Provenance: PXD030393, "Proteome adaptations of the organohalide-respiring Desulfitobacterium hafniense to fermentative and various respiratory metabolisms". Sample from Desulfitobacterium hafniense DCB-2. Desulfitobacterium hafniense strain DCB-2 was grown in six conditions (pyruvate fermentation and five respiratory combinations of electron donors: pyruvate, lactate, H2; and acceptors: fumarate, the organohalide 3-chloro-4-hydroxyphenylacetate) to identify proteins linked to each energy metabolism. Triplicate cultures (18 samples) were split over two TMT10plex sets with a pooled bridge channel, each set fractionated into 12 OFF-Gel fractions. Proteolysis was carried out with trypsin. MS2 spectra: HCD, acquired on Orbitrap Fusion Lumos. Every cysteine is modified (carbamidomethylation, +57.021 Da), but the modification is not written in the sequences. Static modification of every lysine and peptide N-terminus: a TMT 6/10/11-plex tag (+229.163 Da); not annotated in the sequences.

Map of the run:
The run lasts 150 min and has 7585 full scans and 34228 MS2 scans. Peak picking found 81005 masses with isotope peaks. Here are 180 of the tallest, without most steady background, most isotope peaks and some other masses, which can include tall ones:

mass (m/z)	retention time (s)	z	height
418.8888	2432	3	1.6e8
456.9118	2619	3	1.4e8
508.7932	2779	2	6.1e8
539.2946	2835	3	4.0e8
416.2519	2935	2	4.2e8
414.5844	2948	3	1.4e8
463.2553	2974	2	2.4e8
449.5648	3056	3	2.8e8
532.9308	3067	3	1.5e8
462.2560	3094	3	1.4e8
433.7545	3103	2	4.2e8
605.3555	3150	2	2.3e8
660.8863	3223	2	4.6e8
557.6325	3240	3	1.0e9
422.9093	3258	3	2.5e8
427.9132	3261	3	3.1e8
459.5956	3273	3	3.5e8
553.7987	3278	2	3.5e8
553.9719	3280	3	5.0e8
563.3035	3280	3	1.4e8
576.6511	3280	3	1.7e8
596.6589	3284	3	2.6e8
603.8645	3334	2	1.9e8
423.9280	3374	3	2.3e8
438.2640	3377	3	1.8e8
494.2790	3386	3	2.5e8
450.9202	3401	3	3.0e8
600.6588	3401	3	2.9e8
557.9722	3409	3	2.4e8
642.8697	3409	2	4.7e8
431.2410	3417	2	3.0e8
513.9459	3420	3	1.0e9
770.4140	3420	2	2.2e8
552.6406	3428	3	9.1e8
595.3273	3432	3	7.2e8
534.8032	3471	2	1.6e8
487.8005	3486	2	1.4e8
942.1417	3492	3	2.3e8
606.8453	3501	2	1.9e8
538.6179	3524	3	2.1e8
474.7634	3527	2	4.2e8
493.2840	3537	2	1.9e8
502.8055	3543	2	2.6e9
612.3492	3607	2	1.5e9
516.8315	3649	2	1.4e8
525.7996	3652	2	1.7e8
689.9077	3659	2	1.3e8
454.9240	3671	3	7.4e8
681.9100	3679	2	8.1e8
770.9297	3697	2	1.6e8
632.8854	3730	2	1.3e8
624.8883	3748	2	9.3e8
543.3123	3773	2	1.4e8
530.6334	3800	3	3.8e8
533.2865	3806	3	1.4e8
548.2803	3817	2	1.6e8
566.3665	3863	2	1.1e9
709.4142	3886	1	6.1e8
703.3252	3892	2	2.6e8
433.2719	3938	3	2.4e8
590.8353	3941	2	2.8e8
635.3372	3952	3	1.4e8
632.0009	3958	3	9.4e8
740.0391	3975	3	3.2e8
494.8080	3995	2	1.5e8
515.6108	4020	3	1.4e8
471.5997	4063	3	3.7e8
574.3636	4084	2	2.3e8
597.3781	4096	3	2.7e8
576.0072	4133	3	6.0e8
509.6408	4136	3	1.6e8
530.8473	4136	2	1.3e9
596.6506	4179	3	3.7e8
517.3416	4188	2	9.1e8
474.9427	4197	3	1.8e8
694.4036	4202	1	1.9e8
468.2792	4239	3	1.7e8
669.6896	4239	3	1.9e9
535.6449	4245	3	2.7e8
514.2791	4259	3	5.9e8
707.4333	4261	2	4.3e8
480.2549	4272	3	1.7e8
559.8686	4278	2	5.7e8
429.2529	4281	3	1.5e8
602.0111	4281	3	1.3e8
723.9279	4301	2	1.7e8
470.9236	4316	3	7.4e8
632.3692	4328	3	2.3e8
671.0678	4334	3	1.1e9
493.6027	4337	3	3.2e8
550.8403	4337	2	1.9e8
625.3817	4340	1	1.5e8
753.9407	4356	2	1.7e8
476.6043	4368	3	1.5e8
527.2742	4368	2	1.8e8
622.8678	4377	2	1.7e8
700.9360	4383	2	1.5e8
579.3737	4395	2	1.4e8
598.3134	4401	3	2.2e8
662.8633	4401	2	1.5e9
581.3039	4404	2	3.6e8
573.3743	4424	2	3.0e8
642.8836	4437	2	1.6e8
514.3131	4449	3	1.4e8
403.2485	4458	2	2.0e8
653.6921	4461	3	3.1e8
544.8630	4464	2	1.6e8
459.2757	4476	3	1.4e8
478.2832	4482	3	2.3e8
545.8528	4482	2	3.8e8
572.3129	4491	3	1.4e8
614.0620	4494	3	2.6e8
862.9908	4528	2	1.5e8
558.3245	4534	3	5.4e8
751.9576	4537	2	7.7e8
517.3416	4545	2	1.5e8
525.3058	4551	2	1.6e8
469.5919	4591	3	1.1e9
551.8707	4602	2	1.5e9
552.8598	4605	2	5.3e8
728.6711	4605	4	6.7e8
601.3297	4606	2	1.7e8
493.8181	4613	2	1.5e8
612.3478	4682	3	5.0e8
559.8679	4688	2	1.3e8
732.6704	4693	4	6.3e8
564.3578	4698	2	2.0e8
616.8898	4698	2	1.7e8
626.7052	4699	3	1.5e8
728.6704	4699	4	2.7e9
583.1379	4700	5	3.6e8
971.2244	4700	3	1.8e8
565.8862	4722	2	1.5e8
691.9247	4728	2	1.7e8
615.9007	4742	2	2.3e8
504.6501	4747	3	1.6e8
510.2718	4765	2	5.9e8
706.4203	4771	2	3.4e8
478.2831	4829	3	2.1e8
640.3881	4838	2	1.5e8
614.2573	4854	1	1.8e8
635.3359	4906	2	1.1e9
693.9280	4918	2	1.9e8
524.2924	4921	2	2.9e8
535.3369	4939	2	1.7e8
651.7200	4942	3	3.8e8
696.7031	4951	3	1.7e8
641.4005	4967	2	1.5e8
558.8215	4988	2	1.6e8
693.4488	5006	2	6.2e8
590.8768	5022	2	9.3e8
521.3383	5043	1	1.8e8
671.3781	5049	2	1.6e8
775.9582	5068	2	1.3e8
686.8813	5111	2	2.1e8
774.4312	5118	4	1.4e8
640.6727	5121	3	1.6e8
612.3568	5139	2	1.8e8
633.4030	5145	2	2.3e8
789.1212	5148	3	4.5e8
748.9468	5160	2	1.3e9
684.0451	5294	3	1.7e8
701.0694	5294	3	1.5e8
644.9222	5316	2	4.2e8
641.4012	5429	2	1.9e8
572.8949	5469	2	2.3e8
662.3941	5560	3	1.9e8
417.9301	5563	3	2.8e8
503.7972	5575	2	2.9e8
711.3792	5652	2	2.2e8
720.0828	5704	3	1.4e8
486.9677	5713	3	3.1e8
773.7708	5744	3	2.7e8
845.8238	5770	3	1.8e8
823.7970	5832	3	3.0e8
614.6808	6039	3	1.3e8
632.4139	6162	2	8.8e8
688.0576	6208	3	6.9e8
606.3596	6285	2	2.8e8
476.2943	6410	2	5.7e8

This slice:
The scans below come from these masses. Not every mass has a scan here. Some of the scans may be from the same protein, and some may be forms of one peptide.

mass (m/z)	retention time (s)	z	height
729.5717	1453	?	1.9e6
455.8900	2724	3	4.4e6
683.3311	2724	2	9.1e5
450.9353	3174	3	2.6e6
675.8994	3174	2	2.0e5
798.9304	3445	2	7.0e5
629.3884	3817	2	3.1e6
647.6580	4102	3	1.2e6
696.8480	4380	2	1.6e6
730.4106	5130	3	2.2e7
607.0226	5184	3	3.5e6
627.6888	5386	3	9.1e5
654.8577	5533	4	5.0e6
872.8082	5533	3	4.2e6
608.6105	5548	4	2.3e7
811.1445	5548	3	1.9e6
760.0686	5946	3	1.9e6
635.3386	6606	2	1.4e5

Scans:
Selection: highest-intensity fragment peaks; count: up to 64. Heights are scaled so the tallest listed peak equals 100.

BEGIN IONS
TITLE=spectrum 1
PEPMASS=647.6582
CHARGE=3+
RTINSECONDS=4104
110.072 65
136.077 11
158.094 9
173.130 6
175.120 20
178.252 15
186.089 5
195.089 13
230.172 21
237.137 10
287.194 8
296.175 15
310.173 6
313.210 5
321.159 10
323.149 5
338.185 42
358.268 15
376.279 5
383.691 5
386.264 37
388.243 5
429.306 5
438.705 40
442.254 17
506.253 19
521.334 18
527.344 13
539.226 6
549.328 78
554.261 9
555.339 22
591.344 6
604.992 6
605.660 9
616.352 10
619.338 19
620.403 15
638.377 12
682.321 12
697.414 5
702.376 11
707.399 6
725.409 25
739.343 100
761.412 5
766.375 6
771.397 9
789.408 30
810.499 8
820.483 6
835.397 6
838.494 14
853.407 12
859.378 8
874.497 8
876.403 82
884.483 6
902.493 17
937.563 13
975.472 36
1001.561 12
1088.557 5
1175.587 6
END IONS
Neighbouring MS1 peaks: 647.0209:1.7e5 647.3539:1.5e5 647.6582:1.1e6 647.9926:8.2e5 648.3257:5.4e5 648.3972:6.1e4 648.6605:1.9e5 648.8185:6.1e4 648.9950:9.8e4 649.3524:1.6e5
Fragment matches:
* 175.120 = y1 +R
* 338.185 = y2 +Y
* 554.261 = y4 +SE
* 682.321 = y5 +Q
* 739.343 = y6 +G
* 876.403 = y7 +H
* 438.705 = y7^2
* 975.472 = y8 +V
* 1088.557 = y9 +I
* 1175.587 = y10 +S
* 506.253 = b2 +M[Oxidation]E
* 619.338 = b3 +I
* 766.375 = b4 +M[Oxidation]
* 853.407 = b5 +S
* 158.094 = y1-17
* 321.159 = y2-17
* 859.378 = y7-17
* 442.254 = b2-64
* 555.339 = b3-64
* 702.376 = b4-64
* 789.408 = b5-64
* 835.397 = b5-18
* 902.493 = b6-64
* 1001.561 = b7-64
* 591.344 = a3
* 186.089 = int(GQ)
* 195.089 = int(HG)
* 237.137 = int(VH)
* 323.149 = int(HGQ)
* 110.072 = H immonium
* 136.077 = Y immonium
* 230.172 = intact tag
Proposed sequence: M[Oxidation]EIM[Oxidation]SIVHGQSEYR
Reliability: 99%
Other possibilities: none found
Source protein: Uncharacterized protein (Dhaf_4679, B8FXS5)

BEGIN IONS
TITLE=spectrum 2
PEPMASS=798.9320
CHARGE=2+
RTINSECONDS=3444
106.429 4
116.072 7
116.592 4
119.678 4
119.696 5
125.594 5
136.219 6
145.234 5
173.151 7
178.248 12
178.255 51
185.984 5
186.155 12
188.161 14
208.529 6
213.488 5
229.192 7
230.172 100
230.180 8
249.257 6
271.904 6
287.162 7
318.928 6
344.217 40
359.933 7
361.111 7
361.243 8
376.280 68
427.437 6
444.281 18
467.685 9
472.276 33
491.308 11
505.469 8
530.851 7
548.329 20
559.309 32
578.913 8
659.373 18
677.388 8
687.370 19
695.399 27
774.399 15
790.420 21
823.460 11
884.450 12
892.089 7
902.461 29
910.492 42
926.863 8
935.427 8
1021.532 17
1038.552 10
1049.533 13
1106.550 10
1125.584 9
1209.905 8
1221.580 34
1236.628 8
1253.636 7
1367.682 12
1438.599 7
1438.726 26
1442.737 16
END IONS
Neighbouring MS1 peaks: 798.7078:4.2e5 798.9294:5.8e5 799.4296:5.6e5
Fragment matches:
* 376.280 = y1 +K
* 491.308 = y2 +D
* 548.329 = y3 +G
* 695.399 = y4 +F
* 823.460 = y5 +Q
* 910.492 = y6 +S
* 1038.552 = y7 +Q
* 1125.584 = y8 +S
* 1253.636 = y9 +Q
* 344.217 = b1 +N
* 472.276 = b2 +Q
* 559.309 = b3 +S
* 687.370 = b4 +Q
* 774.399 = b5 +S
* 902.461 = b6 +Q
* 1049.533 = b7 +F
* 1106.550 = b8 +G
* 1221.580 = b9 +D
* 677.388 = y4-18
* 1021.532 = y7-17
* 1236.628 = y9-17
* 884.450 = b6-18
* 444.281 = a2
* 659.373 = a4
* 790.420 = prec-17^2
* 230.172 = intact tag
Proposed sequence: NQSQSQFGDK
Reliability: 99%
Other possibilities: none found
Source protein: Flagellar protein FlaG protein (Dhaf_4190, B8FTV5)

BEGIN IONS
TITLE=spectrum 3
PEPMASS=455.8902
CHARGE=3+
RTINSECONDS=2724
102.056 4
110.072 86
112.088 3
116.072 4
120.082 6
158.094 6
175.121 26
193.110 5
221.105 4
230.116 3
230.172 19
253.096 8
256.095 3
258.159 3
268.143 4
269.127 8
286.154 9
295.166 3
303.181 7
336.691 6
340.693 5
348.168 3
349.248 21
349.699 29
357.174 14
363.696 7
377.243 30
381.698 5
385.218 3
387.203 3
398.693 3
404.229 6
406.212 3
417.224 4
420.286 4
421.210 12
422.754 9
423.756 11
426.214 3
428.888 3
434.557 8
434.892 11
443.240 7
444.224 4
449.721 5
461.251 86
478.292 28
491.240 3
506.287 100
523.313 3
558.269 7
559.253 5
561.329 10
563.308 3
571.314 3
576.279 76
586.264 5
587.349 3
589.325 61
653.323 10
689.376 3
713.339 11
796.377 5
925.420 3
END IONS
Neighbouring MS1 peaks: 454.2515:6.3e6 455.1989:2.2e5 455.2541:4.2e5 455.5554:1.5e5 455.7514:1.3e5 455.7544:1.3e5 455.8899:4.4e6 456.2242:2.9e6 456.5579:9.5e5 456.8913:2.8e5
Fragment matches:
* 175.121 = y1 +R
* 303.181 = y2 +Q
* 404.229 = y3 +T
* 461.251 = y4 +G
* 576.279 = y5 +D
* 713.339 = y6 +H
* 357.174 = y6^2
* 377.243 = b1 +F
* 506.287 = b2 +E
* 653.323 = b3 +M[Oxidation]
* 158.094 = y1-17
* 286.154 = y2-17
* 387.203 = y3-17
* 443.240 = y4-18
* 444.224 = y4-17
* 558.269 = y5-18
* 559.253 = y5-17
* 348.168 = y6-18^2
* 796.377 = y7-64
* 925.420 = y8-64
* 589.325 = b3-64
* 349.248 = a1
* 478.292 = a2
* 434.557 = prec-64^3
* 230.116 = int(TQ)
* 253.096 = int(HD)
* 102.056 = E immonium
* 110.072 = H immonium
* 112.088 = R-17 immonium
* 120.082 = F immonium
* 230.172 = intact tag
* 434.892 = prec-64^3 M+1
Proposed sequence: FEM[Oxidation]HDGTQR
Reliability: 99%
Other possibilities: none found
Source protein: Flagellar protein FlaG protein (Dhaf_4190, B8FTV5)

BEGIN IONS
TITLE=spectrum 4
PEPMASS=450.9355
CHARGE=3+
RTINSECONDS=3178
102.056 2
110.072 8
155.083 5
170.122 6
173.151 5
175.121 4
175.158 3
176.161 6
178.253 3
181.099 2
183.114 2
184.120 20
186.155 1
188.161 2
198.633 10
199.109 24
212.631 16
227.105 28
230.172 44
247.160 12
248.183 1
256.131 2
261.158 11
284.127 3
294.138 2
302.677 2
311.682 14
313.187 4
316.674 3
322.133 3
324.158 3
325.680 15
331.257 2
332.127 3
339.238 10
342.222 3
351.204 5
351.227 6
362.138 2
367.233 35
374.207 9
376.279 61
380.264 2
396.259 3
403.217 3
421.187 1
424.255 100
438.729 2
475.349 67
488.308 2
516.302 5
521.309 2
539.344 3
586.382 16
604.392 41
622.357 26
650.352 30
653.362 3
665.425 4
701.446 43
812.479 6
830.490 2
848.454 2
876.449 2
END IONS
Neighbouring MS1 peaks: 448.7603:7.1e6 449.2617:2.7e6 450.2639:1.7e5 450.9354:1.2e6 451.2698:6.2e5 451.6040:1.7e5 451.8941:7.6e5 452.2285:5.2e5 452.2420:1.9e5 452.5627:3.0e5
Fragment matches:
* 376.279 = y1 +K
* 475.349 = y2 +V
* 604.392 = y3 +E
* 701.446 = y4 +P
* 351.227 = y4^2
* 830.490 = y5 +E
* 367.233 = b1 +H
* 184.120 = b1^2
* 424.255 = b2 +G
* 212.631 = b2^2
* 521.309 = b3 +P
* 261.158 = b3^2
* 650.352 = b4 +E
* 325.680 = b4^2
* 374.207 = b5^2 +P
* 876.449 = b6 +E
* 438.729 = b6^2
* 586.382 = y3-18
* 342.222 = y4-18^2
* 812.479 = y5-18
* 316.674 = b4-18^2
* 339.238 = a1
* 396.259 = a2
* 622.357 = a4
* 848.454 = a6
* 155.083 = int(GP)
* 199.109 = int(PE-28)
* 227.105 = int(PE)
* 284.127 = int(GPE)
* 324.158 = int(PEP)
* 102.056 = E immonium
* 110.072 = H immonium
* 230.172 = intact tag
Proposed sequence: HGPEPEVK
Reliability: 99%
Other possibilities: none found
Source protein: ATP-dependent DNA helicase replicase (Dhaf_2268, B8FST8)

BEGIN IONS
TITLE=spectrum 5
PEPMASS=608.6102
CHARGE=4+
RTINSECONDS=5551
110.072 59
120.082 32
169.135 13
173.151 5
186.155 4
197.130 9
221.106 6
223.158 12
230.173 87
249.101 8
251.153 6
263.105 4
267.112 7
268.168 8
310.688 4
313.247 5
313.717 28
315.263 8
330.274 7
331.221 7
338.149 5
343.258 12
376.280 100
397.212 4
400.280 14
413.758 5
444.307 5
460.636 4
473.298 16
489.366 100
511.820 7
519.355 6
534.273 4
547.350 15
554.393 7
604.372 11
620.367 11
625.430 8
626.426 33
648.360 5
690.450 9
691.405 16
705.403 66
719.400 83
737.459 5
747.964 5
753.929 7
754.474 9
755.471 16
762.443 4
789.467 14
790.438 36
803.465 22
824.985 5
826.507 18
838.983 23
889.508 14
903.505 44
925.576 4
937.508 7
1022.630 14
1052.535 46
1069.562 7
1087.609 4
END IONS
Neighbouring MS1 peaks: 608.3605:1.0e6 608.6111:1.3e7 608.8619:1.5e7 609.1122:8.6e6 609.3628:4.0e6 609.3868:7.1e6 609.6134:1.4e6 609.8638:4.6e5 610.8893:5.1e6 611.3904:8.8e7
Fragment matches:
* 376.280 = y1 +K
* 489.366 = y2 +I
* 626.426 = y3 +H
* 313.717 = y3^2
* 755.471 = y4 +E
* 826.507 = y5 +A
* 413.758 = y5^2
* 925.576 = y6 +V
* 1022.630 = y7 +P
* 511.820 = y7^2
* 690.450 = y8^2 +K
* 460.636 = y8^3
* 747.964 = y9^2 +D
* 343.258 = b1 +L
* 400.280 = b2 +G
* 547.350 = b3 +F
* 604.372 = b4 +G
* 719.400 = b5 +D
* 790.438 = b6 +A
* 937.508 = b7 +F
* 1052.535 = b8 +D
* 705.403 = b9^2 +K
* 753.929 = b10^2 +P
* 803.465 = b11^2 +V
* 838.983 = b12^2 +A
* 903.505 = b13^2 +E
* 648.360 = b14^3 +H
* 737.459 = y4-18
* 315.263 = a1
* 519.355 = a3
* 691.405 = a5
* 762.443 = a6
* 169.135 = int(PV-28)
* 197.130 = int(PV)
* 223.158 = int(HI-28)
* 249.101 = int(EH-18)
* 251.153 = int(HI)
* 263.105 = int(FD)
* 267.112 = int(EH)
* 268.168 = int(PVA)
* 338.149 = int(AEH)
* 397.212 = int(PVAE)
* 473.298 = int(DK)
* 534.273 = int(PVAEH)
* 554.393 = int(KPV)
* 620.367 = int(FDK)
* 625.430 = int(KPVA)
* 110.072 = H immonium
* 120.082 = F immonium
* 230.173 = intact tag
Proposed sequence: LGFGDAFDKPVAEHIK
Reliability: 99%
Other possibilities: none found
Source protein: Molybdopterin oxidoreductase (Dhaf_3471, B8FQ28)

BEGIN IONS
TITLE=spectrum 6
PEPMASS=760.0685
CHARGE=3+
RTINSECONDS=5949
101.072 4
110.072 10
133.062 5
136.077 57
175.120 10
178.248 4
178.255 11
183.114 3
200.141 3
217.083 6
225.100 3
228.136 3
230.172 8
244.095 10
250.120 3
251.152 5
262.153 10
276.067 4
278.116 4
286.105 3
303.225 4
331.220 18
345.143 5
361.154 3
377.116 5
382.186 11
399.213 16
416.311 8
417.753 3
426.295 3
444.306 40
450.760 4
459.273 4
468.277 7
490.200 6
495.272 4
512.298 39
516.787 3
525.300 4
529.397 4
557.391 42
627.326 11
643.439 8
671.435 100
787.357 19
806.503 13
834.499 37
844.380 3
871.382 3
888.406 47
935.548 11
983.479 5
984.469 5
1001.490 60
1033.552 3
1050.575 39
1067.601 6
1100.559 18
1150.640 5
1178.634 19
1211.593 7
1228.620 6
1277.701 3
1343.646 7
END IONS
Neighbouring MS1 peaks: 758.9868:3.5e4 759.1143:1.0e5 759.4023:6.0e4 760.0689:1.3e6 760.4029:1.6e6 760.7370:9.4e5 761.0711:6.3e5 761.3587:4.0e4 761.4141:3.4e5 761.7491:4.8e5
Fragment matches:
* 175.120 = y1 +R
* 262.153 = y2 +S
* 399.213 = y3 +H
* 512.298 = y4 +I
* 627.326 = y5 +D
* 787.357 = y6 +C
* 888.406 = y7 +T
* 1001.490 = y8 +L
* 1100.559 = y9 +V
* 1228.620 = y10 +Q
* 1343.646 = y11 +D
* 331.220 = b1 +T
* 444.306 = b2 +I
* 557.391 = b3 +L
* 671.435 = b4 +N
* 834.499 = b5 +Y
* 935.548 = b6 +T
* 1050.575 = b7 +D
* 1178.634 = b8 +Q
* 1277.701 = b9 +V
* 382.186 = y3-17
* 495.272 = y4-17
* 871.382 = y7-17
* 983.479 = y8-18
* 984.469 = y8-17
* 1211.593 = y10-17
* 426.295 = b2-18
* 1033.552 = b7-17
* 303.225 = a1
* 416.311 = a2
* 529.397 = a3
* 643.439 = a4
* 806.503 = a5
* 1150.640 = a8
* 200.141 = int(LN-28)
* 217.083 = int(TD)
* 225.100 = int(HS)
* 228.136 = int(LN)
* 244.095 = int(DQ)
* 250.120 = int(NY-28)
* 251.152 = int(IH)
* 276.067 = int(CD)
* 278.116 = int(NY)
* 345.143 = int(TDQ)
* 377.116 = int(TCD)
* 490.200 = int(LTCD)
* 101.072 = Q immonium
* 110.072 = H immonium
* 136.077 = Y immonium
* 230.172 = intact tag
Proposed sequence: TILNYTDQVLTCDIHSR
Reliability: 99%
Other possibilities: none found
Source protein: Coenzyme F420:L-glutamate ligase-like domain-containing protein (Dhaf_4913, B8G0H1)

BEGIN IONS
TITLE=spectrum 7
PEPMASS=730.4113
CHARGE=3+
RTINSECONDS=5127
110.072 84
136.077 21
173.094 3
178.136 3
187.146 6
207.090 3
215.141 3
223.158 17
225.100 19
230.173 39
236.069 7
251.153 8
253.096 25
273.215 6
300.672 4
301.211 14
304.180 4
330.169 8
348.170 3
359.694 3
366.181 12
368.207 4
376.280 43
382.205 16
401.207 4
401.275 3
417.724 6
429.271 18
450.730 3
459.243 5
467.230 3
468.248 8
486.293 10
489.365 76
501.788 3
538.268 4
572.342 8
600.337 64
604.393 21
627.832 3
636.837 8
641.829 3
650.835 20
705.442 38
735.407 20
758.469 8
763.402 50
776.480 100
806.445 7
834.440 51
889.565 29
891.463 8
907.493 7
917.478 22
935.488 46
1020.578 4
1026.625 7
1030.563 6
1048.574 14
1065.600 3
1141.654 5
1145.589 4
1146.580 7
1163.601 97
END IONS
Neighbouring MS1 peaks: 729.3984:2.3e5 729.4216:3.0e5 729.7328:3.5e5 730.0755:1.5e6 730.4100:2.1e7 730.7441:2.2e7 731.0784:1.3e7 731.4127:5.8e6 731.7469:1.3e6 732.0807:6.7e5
Fragment matches:
* 376.280 = y1 +K
* 489.365 = y2 +I
* 604.393 = y3 +D
* 705.442 = y4 +T
* 776.480 = y5 +A
* 889.565 = y6 +I
* 1026.625 = y7 +H
* 1141.654 = y8 +D
* 301.211 = b1 +A
* 429.271 = b2 +Q
* 486.293 = b3 +G
* 600.337 = b4 +N
* 763.402 = b5 +Y
* 834.440 = b6 +A
* 935.488 = b7 +T
* 1048.574 = b8 +I
* 1163.601 = b9 +D
* 650.835 = b10^2 +H
* 758.469 = y5-18
* 917.478 = b7-18
* 1030.563 = b8-18
* 1145.589 = b9-18
* 1146.580 = b9-17
* 641.829 = b10-18^2
* 273.215 = a1
* 401.275 = a2
* 572.342 = a4
* 735.407 = a5
* 806.445 = a6
* 907.493 = a7
* 1020.578 = a8
* 173.094 = int(AT)
* 187.146 = int(TI-28)
* 215.141 = int(TI)
* 223.158 = int(HI-28)
* 225.100 = int(DH-28)
* 251.153 = int(HI)
* 253.096 = int(DH)
* 330.169 = int(TID)
* 366.181 = int(IDH)
* 401.207 = int(ATID)
* 467.230 = int(TIDH)
* 110.072 = H immonium
* 136.077 = Y immonium
* 230.173 = intact tag
Proposed sequence: AQGNYATIDHIATDIK
Reliability: 99%
Other possibilities: none found
Source protein: Coenzyme F420:L-glutamate ligase-like domain-containing protein (Dhaf_4913, B8G0H1)

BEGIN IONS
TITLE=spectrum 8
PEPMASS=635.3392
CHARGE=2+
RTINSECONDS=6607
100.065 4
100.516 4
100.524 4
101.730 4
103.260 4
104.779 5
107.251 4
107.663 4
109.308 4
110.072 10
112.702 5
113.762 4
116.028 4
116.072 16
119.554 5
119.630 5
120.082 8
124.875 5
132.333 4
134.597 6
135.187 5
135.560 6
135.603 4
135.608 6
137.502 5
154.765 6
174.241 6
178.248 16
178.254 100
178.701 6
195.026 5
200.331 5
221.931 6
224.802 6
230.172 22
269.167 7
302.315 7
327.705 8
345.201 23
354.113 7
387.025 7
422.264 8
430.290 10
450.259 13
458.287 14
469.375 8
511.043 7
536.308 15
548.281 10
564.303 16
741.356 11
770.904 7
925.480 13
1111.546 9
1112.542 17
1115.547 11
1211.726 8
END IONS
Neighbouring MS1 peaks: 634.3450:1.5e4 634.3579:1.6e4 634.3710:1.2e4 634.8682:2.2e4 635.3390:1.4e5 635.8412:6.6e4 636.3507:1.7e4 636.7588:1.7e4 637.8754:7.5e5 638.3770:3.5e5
Fragment matches: no ion series assigned
Proposed sequence: no reliable match

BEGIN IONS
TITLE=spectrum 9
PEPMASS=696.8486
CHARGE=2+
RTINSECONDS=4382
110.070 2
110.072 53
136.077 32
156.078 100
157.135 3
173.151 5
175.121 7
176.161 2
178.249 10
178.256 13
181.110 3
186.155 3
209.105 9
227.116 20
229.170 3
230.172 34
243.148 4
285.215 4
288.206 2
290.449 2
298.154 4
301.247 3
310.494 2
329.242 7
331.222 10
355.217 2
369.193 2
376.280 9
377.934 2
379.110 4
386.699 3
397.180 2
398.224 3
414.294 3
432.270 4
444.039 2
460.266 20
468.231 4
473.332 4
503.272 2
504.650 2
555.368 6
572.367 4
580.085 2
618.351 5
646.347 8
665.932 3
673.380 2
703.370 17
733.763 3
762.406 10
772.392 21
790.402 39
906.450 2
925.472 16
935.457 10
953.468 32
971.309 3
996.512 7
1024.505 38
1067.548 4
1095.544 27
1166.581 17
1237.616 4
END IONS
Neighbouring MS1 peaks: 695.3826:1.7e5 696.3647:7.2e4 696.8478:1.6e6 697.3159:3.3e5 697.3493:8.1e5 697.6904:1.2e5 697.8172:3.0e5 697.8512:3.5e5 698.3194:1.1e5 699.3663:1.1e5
Fragment matches:
* 156.078 = y1 +H
* 227.116 = y2 +A
* 298.154 = y3 +A
* 369.193 = y4 +A
* 331.222 = b1 +T
* 460.266 = b2 +E
* 646.347 = b3 +W
* 703.370 = b4 +G
* 790.402 = b5 +S
* 953.468 = b6 +Y
* 1024.505 = b7 +A
* 1095.544 = b8 +A
* 1166.581 = b9 +A
* 1237.616 = b10 +A
* 209.105 = y2-18
* 772.392 = b5-18
* 935.457 = b6-18
* 432.270 = a2
* 618.351 = a3
* 762.406 = a5
* 925.472 = a6
* 996.512 = a7
* 1067.548 = a8
* 110.072 = H immonium
* 136.077 = Y immonium
* 230.172 = intact tag
Proposed sequence: TEWGSYAAAAH
Reliability: 99%
Other possibilities: none found
Source protein: Molybdopterin oxidoreductase (Dhaf_3471, B8FQ28)

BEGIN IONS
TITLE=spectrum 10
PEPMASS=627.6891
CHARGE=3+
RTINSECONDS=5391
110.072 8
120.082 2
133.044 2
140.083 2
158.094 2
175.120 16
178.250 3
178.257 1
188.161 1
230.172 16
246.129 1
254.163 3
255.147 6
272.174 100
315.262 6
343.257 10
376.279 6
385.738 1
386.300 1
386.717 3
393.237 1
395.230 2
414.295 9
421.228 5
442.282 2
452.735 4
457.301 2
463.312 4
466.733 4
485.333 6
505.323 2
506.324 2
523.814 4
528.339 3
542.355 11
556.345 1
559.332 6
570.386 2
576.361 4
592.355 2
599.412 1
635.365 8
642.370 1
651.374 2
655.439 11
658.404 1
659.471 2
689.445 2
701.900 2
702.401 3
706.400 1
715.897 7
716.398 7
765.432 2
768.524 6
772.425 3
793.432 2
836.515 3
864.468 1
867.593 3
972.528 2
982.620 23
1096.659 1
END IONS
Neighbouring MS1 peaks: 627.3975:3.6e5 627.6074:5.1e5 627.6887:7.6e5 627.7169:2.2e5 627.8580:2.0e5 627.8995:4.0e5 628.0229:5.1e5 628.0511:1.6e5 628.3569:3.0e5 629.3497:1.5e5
Fragment matches:
* 376.279 = y1 +K
* 505.323 = y2 +E
* 576.361 = y3 +A
* 689.445 = y4 +L
* 836.515 = y5 +F
* 393.237 = b1 +Y
* 506.324 = b2 +I
* 635.365 = b3 +E
* 772.425 = b4 +H
* 386.717 = b4^2
* 466.733 = b5^2 +C
* 559.332 = y3-17
* 110.072 = H immonium
* 120.082 = F immonium
* 133.044 = C(cam) immonium
* 230.172 = intact tag
Proposed sequence: YIEHCIFLAEK
Reliability: 90%
Other possibilities: none found
Source protein: Uncharacterized protein (Dhaf_4679, B8FXS5)

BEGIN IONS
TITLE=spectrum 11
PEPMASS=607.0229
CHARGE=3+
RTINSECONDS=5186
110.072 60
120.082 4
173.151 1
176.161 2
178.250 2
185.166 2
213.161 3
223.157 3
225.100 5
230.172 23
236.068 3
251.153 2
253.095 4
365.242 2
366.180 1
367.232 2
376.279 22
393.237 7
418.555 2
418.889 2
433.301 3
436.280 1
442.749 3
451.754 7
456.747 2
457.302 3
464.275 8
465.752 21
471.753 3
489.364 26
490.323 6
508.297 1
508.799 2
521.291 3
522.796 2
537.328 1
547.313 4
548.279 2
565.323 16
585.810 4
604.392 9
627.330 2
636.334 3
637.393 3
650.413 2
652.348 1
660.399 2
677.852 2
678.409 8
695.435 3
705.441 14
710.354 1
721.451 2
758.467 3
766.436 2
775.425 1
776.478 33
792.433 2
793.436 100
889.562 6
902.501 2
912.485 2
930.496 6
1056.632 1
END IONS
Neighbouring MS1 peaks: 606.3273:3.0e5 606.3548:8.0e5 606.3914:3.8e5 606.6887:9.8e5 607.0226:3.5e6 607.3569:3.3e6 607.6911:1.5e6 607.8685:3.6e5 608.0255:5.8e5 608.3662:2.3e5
Compared with scan 7, the neutral mass is about 370.17 Da lighter. The peaks in common include that scan's y1, y2, y3, y4, y5 and y6. Shifted by that mass: scan 7's b5 to 393.237 (b1 here), b6 to 464.275 (b2 here), b7 to 565.323 (b3 here), b8 to 678.409 (b4 here), b9 to 793.436 (b5 here).
Fragment matches:
* 376.279 = y1 +K
* 489.364 = y2 +I
* 604.392 = y3 +D
* 705.441 = y4 +T
* 776.478 = y5 +A
* 889.562 = y6 +I
* 393.237 = b1 +Y
* 464.275 = b2 +A
* 565.323 = b3 +T
* 678.409 = b4 +I
* 793.436 = b5 +D
* 930.496 = b6 +H
* 465.752 = b6^2
* 758.467 = y5-18
* 547.313 = b3-18
* 660.399 = b4-18
* 775.425 = b5-18
* 912.485 = b6-18
* 456.747 = b6-18^2
* 365.242 = a1
* 436.280 = a2
* 537.328 = a3
* 650.413 = a4
* 902.501 = a6
* 223.157 = int(HI-28)
* 225.100 = int(DH-28)
* 251.153 = int(HI)
* 253.095 = int(DH)
* 366.180 = int(IDH)
* 110.072 = H immonium
* 230.172 = intact tag
Proposed sequence: YATIDHIATDIK
Reliability: 99%
Other possibilities: none found
Source protein: Coenzyme F420:L-glutamate ligase-like domain-containing protein (Dhaf_4913, B8G0H1)

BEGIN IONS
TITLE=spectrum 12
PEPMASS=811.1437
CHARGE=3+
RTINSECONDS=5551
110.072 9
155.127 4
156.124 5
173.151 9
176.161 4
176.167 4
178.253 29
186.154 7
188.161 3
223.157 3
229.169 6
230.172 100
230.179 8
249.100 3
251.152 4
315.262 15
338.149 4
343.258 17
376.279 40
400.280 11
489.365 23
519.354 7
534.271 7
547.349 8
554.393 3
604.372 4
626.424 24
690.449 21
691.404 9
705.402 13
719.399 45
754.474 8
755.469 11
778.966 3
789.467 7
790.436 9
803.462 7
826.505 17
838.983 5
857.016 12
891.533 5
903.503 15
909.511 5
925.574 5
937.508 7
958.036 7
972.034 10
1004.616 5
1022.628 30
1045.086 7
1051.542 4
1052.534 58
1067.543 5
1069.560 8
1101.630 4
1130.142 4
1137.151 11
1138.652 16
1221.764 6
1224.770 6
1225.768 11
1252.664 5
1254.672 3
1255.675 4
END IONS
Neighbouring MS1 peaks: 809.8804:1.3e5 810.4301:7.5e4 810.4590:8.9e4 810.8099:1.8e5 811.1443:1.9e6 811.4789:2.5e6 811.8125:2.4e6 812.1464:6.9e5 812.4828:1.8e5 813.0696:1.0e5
Same neutral mass as scan 5, at another charge and at about the same time. Shared peaks include that scan's y1, y2, y3, y4, y5, y6, y7 and y8^2.
Fragment matches:
* 376.279 = y1 +K
* 489.365 = y2 +I
* 626.424 = y3 +H
* 755.469 = y4 +E
* 826.505 = y5 +A
* 925.574 = y6 +V
* 1022.628 = y7 +P
* 690.449 = y8^2 +K
* 857.016 = y11^2 +AFD
* 1045.086 = y15^2
* 343.258 = b1 +L
* 400.280 = b2 +G
* 547.349 = b3 +F
* 604.372 = b4 +G
* 719.399 = b5 +D
* 790.436 = b6 +A
* 937.508 = b7 +F
* 1052.534 = b8 +D
* 705.402 = b9^2 +K
* 803.462 = b11^2 +PV
* 838.983 = b12^2 +A
* 903.503 = b13^2 +E
* 972.034 = b14^2 +H
* 1004.616 = y7-18
* 315.262 = a1
* 519.354 = a3
* 691.404 = a5
* 909.511 = a7
* 223.157 = int(HI-28)
* 251.152 = int(HI)
* 338.149 = int(AEH)
* 534.271 = int(PVAEH)
* 554.393 = int(KPV)
* 110.072 = H immonium
* 230.172 = intact tag
Proposed sequence: LGFGDAFDKPVAEHIK
Reliability: 99%
Other possibilities: none found
Source protein: Molybdopterin oxidoreductase (Dhaf_3471, B8FQ28)

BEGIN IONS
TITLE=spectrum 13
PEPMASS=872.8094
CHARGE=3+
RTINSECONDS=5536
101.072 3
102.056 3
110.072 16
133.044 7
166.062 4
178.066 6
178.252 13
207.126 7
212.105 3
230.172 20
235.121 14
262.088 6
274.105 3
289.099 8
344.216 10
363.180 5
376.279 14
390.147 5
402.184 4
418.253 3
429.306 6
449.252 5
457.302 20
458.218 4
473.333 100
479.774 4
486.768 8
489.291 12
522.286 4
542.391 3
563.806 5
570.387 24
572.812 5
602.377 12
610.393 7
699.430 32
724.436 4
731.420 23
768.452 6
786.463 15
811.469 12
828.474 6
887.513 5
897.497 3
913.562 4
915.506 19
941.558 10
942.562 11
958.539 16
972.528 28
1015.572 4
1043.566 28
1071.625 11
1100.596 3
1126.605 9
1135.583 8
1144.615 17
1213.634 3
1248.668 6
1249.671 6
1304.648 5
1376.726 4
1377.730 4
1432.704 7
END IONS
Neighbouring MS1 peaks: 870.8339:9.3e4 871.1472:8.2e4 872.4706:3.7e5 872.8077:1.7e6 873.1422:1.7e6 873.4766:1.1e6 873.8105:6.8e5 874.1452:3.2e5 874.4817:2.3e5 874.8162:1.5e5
Fragment matches:
* 376.279 = y1 +K
* 473.333 = y2 +P
* 610.393 = y3 +H
* 724.436 = y4 +N
* 811.469 = y5 +S
* 958.539 = y6 +F
* 479.774 = y6^2
* 1071.625 = y7 +I
* 344.216 = b1 +N
* 457.302 = b2 +L
* 570.387 = b3 +I
* 699.430 = b4 +E
* 786.463 = b5 +S
* 915.506 = b6 +E
* 972.528 = b7 +G
* 1043.566 = b8 +A
* 1144.615 = b9 +T
* 1304.648 = b10 +C
* 1432.704 = b11 +Q
* 768.452 = b5-18
* 897.497 = b6-18
* 1126.605 = b9-18
* 429.306 = a2
* 542.391 = a3
* 887.513 = a6
* 1015.572 = a8
* 207.126 = int(HP-28)
* 235.121 = int(HP)
* 262.088 = int(TC)
* 274.105 = int(SEG)
* 289.099 = int(CQ)
* 390.147 = int(TCQ)
* 402.184 = int(CQI)
* 101.072 = Q immonium
* 102.056 = E immonium
* 110.072 = H immonium
* 133.044 = C(cam) immonium
* 230.172 = intact tag
Proposed sequence: NLIESEGATCQIIFSNHPK
Reliability: 99%
Other possibilities: none found
Source protein: Coenzyme F420:L-glutamate ligase-like domain-containing protein (Dhaf_4913, B8G0H1)

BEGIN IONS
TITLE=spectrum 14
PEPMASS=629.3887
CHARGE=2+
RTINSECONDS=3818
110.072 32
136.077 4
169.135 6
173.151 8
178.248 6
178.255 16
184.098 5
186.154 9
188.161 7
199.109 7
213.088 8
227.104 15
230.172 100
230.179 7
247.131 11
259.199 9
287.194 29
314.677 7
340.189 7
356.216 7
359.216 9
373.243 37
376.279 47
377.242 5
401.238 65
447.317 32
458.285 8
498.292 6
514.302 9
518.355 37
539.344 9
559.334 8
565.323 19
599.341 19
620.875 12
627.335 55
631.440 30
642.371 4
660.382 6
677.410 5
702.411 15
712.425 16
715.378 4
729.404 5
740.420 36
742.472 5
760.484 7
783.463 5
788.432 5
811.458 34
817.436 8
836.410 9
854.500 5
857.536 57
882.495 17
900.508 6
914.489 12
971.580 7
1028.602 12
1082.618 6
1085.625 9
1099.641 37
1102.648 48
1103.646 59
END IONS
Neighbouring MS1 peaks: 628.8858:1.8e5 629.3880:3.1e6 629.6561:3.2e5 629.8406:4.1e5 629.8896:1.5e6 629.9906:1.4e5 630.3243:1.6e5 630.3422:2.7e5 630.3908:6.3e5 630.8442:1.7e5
Fragment matches:
* 376.279 = y1 +K
* 447.317 = y2 +A
* 518.355 = y3 +A
* 631.440 = y4 +L
* 760.484 = y5 +E
* 857.536 = y6 +P
* 971.580 = y7 +N
* 287.194 = b1 +G
* 401.238 = b2 +N
* 498.292 = b3 +P
* 627.335 = b4 +E
* 740.420 = b5 +L
* 811.458 = b6 +A
* 882.495 = b7 +A
* 742.472 = y5-18
* 259.199 = a1
* 373.243 = a2
* 599.341 = a4
* 712.425 = a5
* 783.463 = a6
* 854.500 = a7
* 620.875 = prec-17^2
* 199.109 = int(PE-28)
* 227.104 = int(PE)
* 340.189 = int(PEL)
* 230.172 = intact tag
Proposed sequence: GNPELAAK
Reliability: 99%
Other possibilities: none found
Source protein: Molybdopterin oxidoreductase (Dhaf_3471, B8FQ28)

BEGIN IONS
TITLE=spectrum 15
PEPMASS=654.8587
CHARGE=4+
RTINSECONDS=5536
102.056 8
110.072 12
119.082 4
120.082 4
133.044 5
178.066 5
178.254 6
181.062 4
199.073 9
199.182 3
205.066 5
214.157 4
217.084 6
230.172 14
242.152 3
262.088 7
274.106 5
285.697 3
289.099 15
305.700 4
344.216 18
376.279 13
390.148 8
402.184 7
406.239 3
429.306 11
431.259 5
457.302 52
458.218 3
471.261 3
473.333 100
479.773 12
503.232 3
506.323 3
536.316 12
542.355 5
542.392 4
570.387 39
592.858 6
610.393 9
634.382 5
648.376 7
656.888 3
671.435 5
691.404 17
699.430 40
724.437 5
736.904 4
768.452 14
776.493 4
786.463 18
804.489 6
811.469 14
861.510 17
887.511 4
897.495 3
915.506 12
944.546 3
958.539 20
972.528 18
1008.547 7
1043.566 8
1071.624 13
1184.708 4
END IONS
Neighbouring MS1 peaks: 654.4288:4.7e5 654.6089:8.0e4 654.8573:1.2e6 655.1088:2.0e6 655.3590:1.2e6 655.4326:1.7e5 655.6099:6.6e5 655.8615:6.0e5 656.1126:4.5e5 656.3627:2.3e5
The same neutral mass as scan 13, at another charge and at about the same time. Shared peaks include scan 13's y1, y2, y3, y4, y5, y6, y6^2 and y7.
Fragment matches:
* 376.279 = y1 +K
* 473.333 = y2 +P
* 610.393 = y3 +H
* 305.700 = y3^2
* 724.437 = y4 +N
* 242.152 = y4^3
* 811.469 = y5 +S
* 406.239 = y5^2
* 958.539 = y6 +F
* 479.773 = y6^2
* 1071.624 = y7 +I
* 536.316 = y7^2
* 1184.708 = y8 +I
* 592.858 = y8^2
* 656.888 = y9^2 +Q
* 736.904 = y10^2 +C
* 344.216 = b1 +N
* 457.302 = b2 +L
* 570.387 = b3 +I
* 699.430 = b4 +E
* 786.463 = b5 +S
* 915.506 = b6 +E
* 972.528 = b7 +G
* 1043.566 = b8 +A
* 471.261 = y6-17^2
* 648.376 = y9-17^2
* 768.452 = b5-18
* 897.495 = b6-18
* 429.306 = a2
* 542.392 = a3
* 671.435 = a4
* 887.511 = a6
* 199.073 = int(ES-18)
* 217.084 = int(ES)
* 262.088 = int(TC)
* 274.106 = int(SEG)
* 289.099 = int(CQ)
* 390.148 = int(TCQ)
* 402.184 = int(CQI)
* 503.232 = int(TCQI)
* 102.056 = E immonium
* 110.072 = H immonium
* 120.082 = F immonium
* 133.044 = C(cam) immonium
* 230.172 = intact tag
Proposed sequence: NLIESEGATCQIIFSNHPK
Reliability: 99%
Other possibilities: none found
Source protein: Coenzyme F420:L-glutamate ligase-like domain-containing protein (Dhaf_4913, B8G0H1)

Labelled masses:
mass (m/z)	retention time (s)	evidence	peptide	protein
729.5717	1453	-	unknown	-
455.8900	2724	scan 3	FEM[Oxidation]HDGTQR	Flagellar protein FlaG protein (B8FTV5)
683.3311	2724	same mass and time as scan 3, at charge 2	FEM[Oxidation]HDGTQR	Flagellar protein FlaG protein (B8FTV5)
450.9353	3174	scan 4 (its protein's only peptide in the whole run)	HGPEPEVK	ATP-dependent DNA helicase replicase (B8FST8) (rests on one peptide)
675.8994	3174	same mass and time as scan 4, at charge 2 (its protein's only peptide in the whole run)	HGPEPEVK	ATP-dependent DNA helicase replicase (B8FST8) (rests on one peptide)
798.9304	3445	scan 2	NQSQSQFGDK	Flagellar protein FlaG protein (B8FTV5)
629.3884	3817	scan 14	GNPELAAK	Molybdopterin oxidoreductase (B8FQ28)
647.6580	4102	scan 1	M[Oxidation]EIM[Oxidation]SIVHGQSEYR	Uncharacterized protein (B8FXS5)
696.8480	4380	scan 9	TEWGSYAAAAH	Molybdopterin oxidoreductase (B8FQ28)
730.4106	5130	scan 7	AQGNYATIDHIATDIK	Coenzyme F420:L-glutamate ligase-like domain-containing protein (B8G0H1)
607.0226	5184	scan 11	YATIDHIATDIK	Coenzyme F420:L-glutamate ligase-like domain-containing protein (B8G0H1)
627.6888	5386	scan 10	YIEHCIFLAEK	Uncharacterized protein (B8FXS5)
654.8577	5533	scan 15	NLIESEGATCQIIFSNHPK	Coenzyme F420:L-glutamate ligase-like domain-containing protein (B8G0H1)
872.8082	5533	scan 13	NLIESEGATCQIIFSNHPK	Coenzyme F420:L-glutamate ligase-like domain-containing protein (B8G0H1)
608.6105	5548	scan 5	LGFGDAFDKPVAEHIK	Molybdopterin oxidoreductase (B8FQ28)
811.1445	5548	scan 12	LGFGDAFDKPVAEHIK	Molybdopterin oxidoreductase (B8FQ28)
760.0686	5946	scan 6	TILNYTDQVLTCDIHSR	Coenzyme F420:L-glutamate ligase-like domain-containing protein (B8G0H1)
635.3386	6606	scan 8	unknown	-

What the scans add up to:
- Scans 1 and 10: 2 peptides of Uncharacterized protein (Dhaf_4679, B8FXS5). These scans cover residues 7-20 and 176-186 of its 188 residues.
- Scans 2 and 3: 2 peptides of Flagellar protein FlaG protein (Dhaf_4190, B8FTV5). These scans cover residues 46-55 and 85-93 of its 134 residues.
- Scans 5, 9, 12 and 14: 3 peptides of Molybdopterin oxidoreductase (Dhaf_3471, B8FQ28). These scans cover residues 403-413, 570-585 and 653-660 of its 778 residues.
- Scans 6, 7, 11, 13 and 15: 4 peptides of Coenzyme F420:L-glutamate ligase-like domain-containing protein (Dhaf_4913, B8G0H1). These scans cover residues 58-73 and 167-202 of its 396 residues.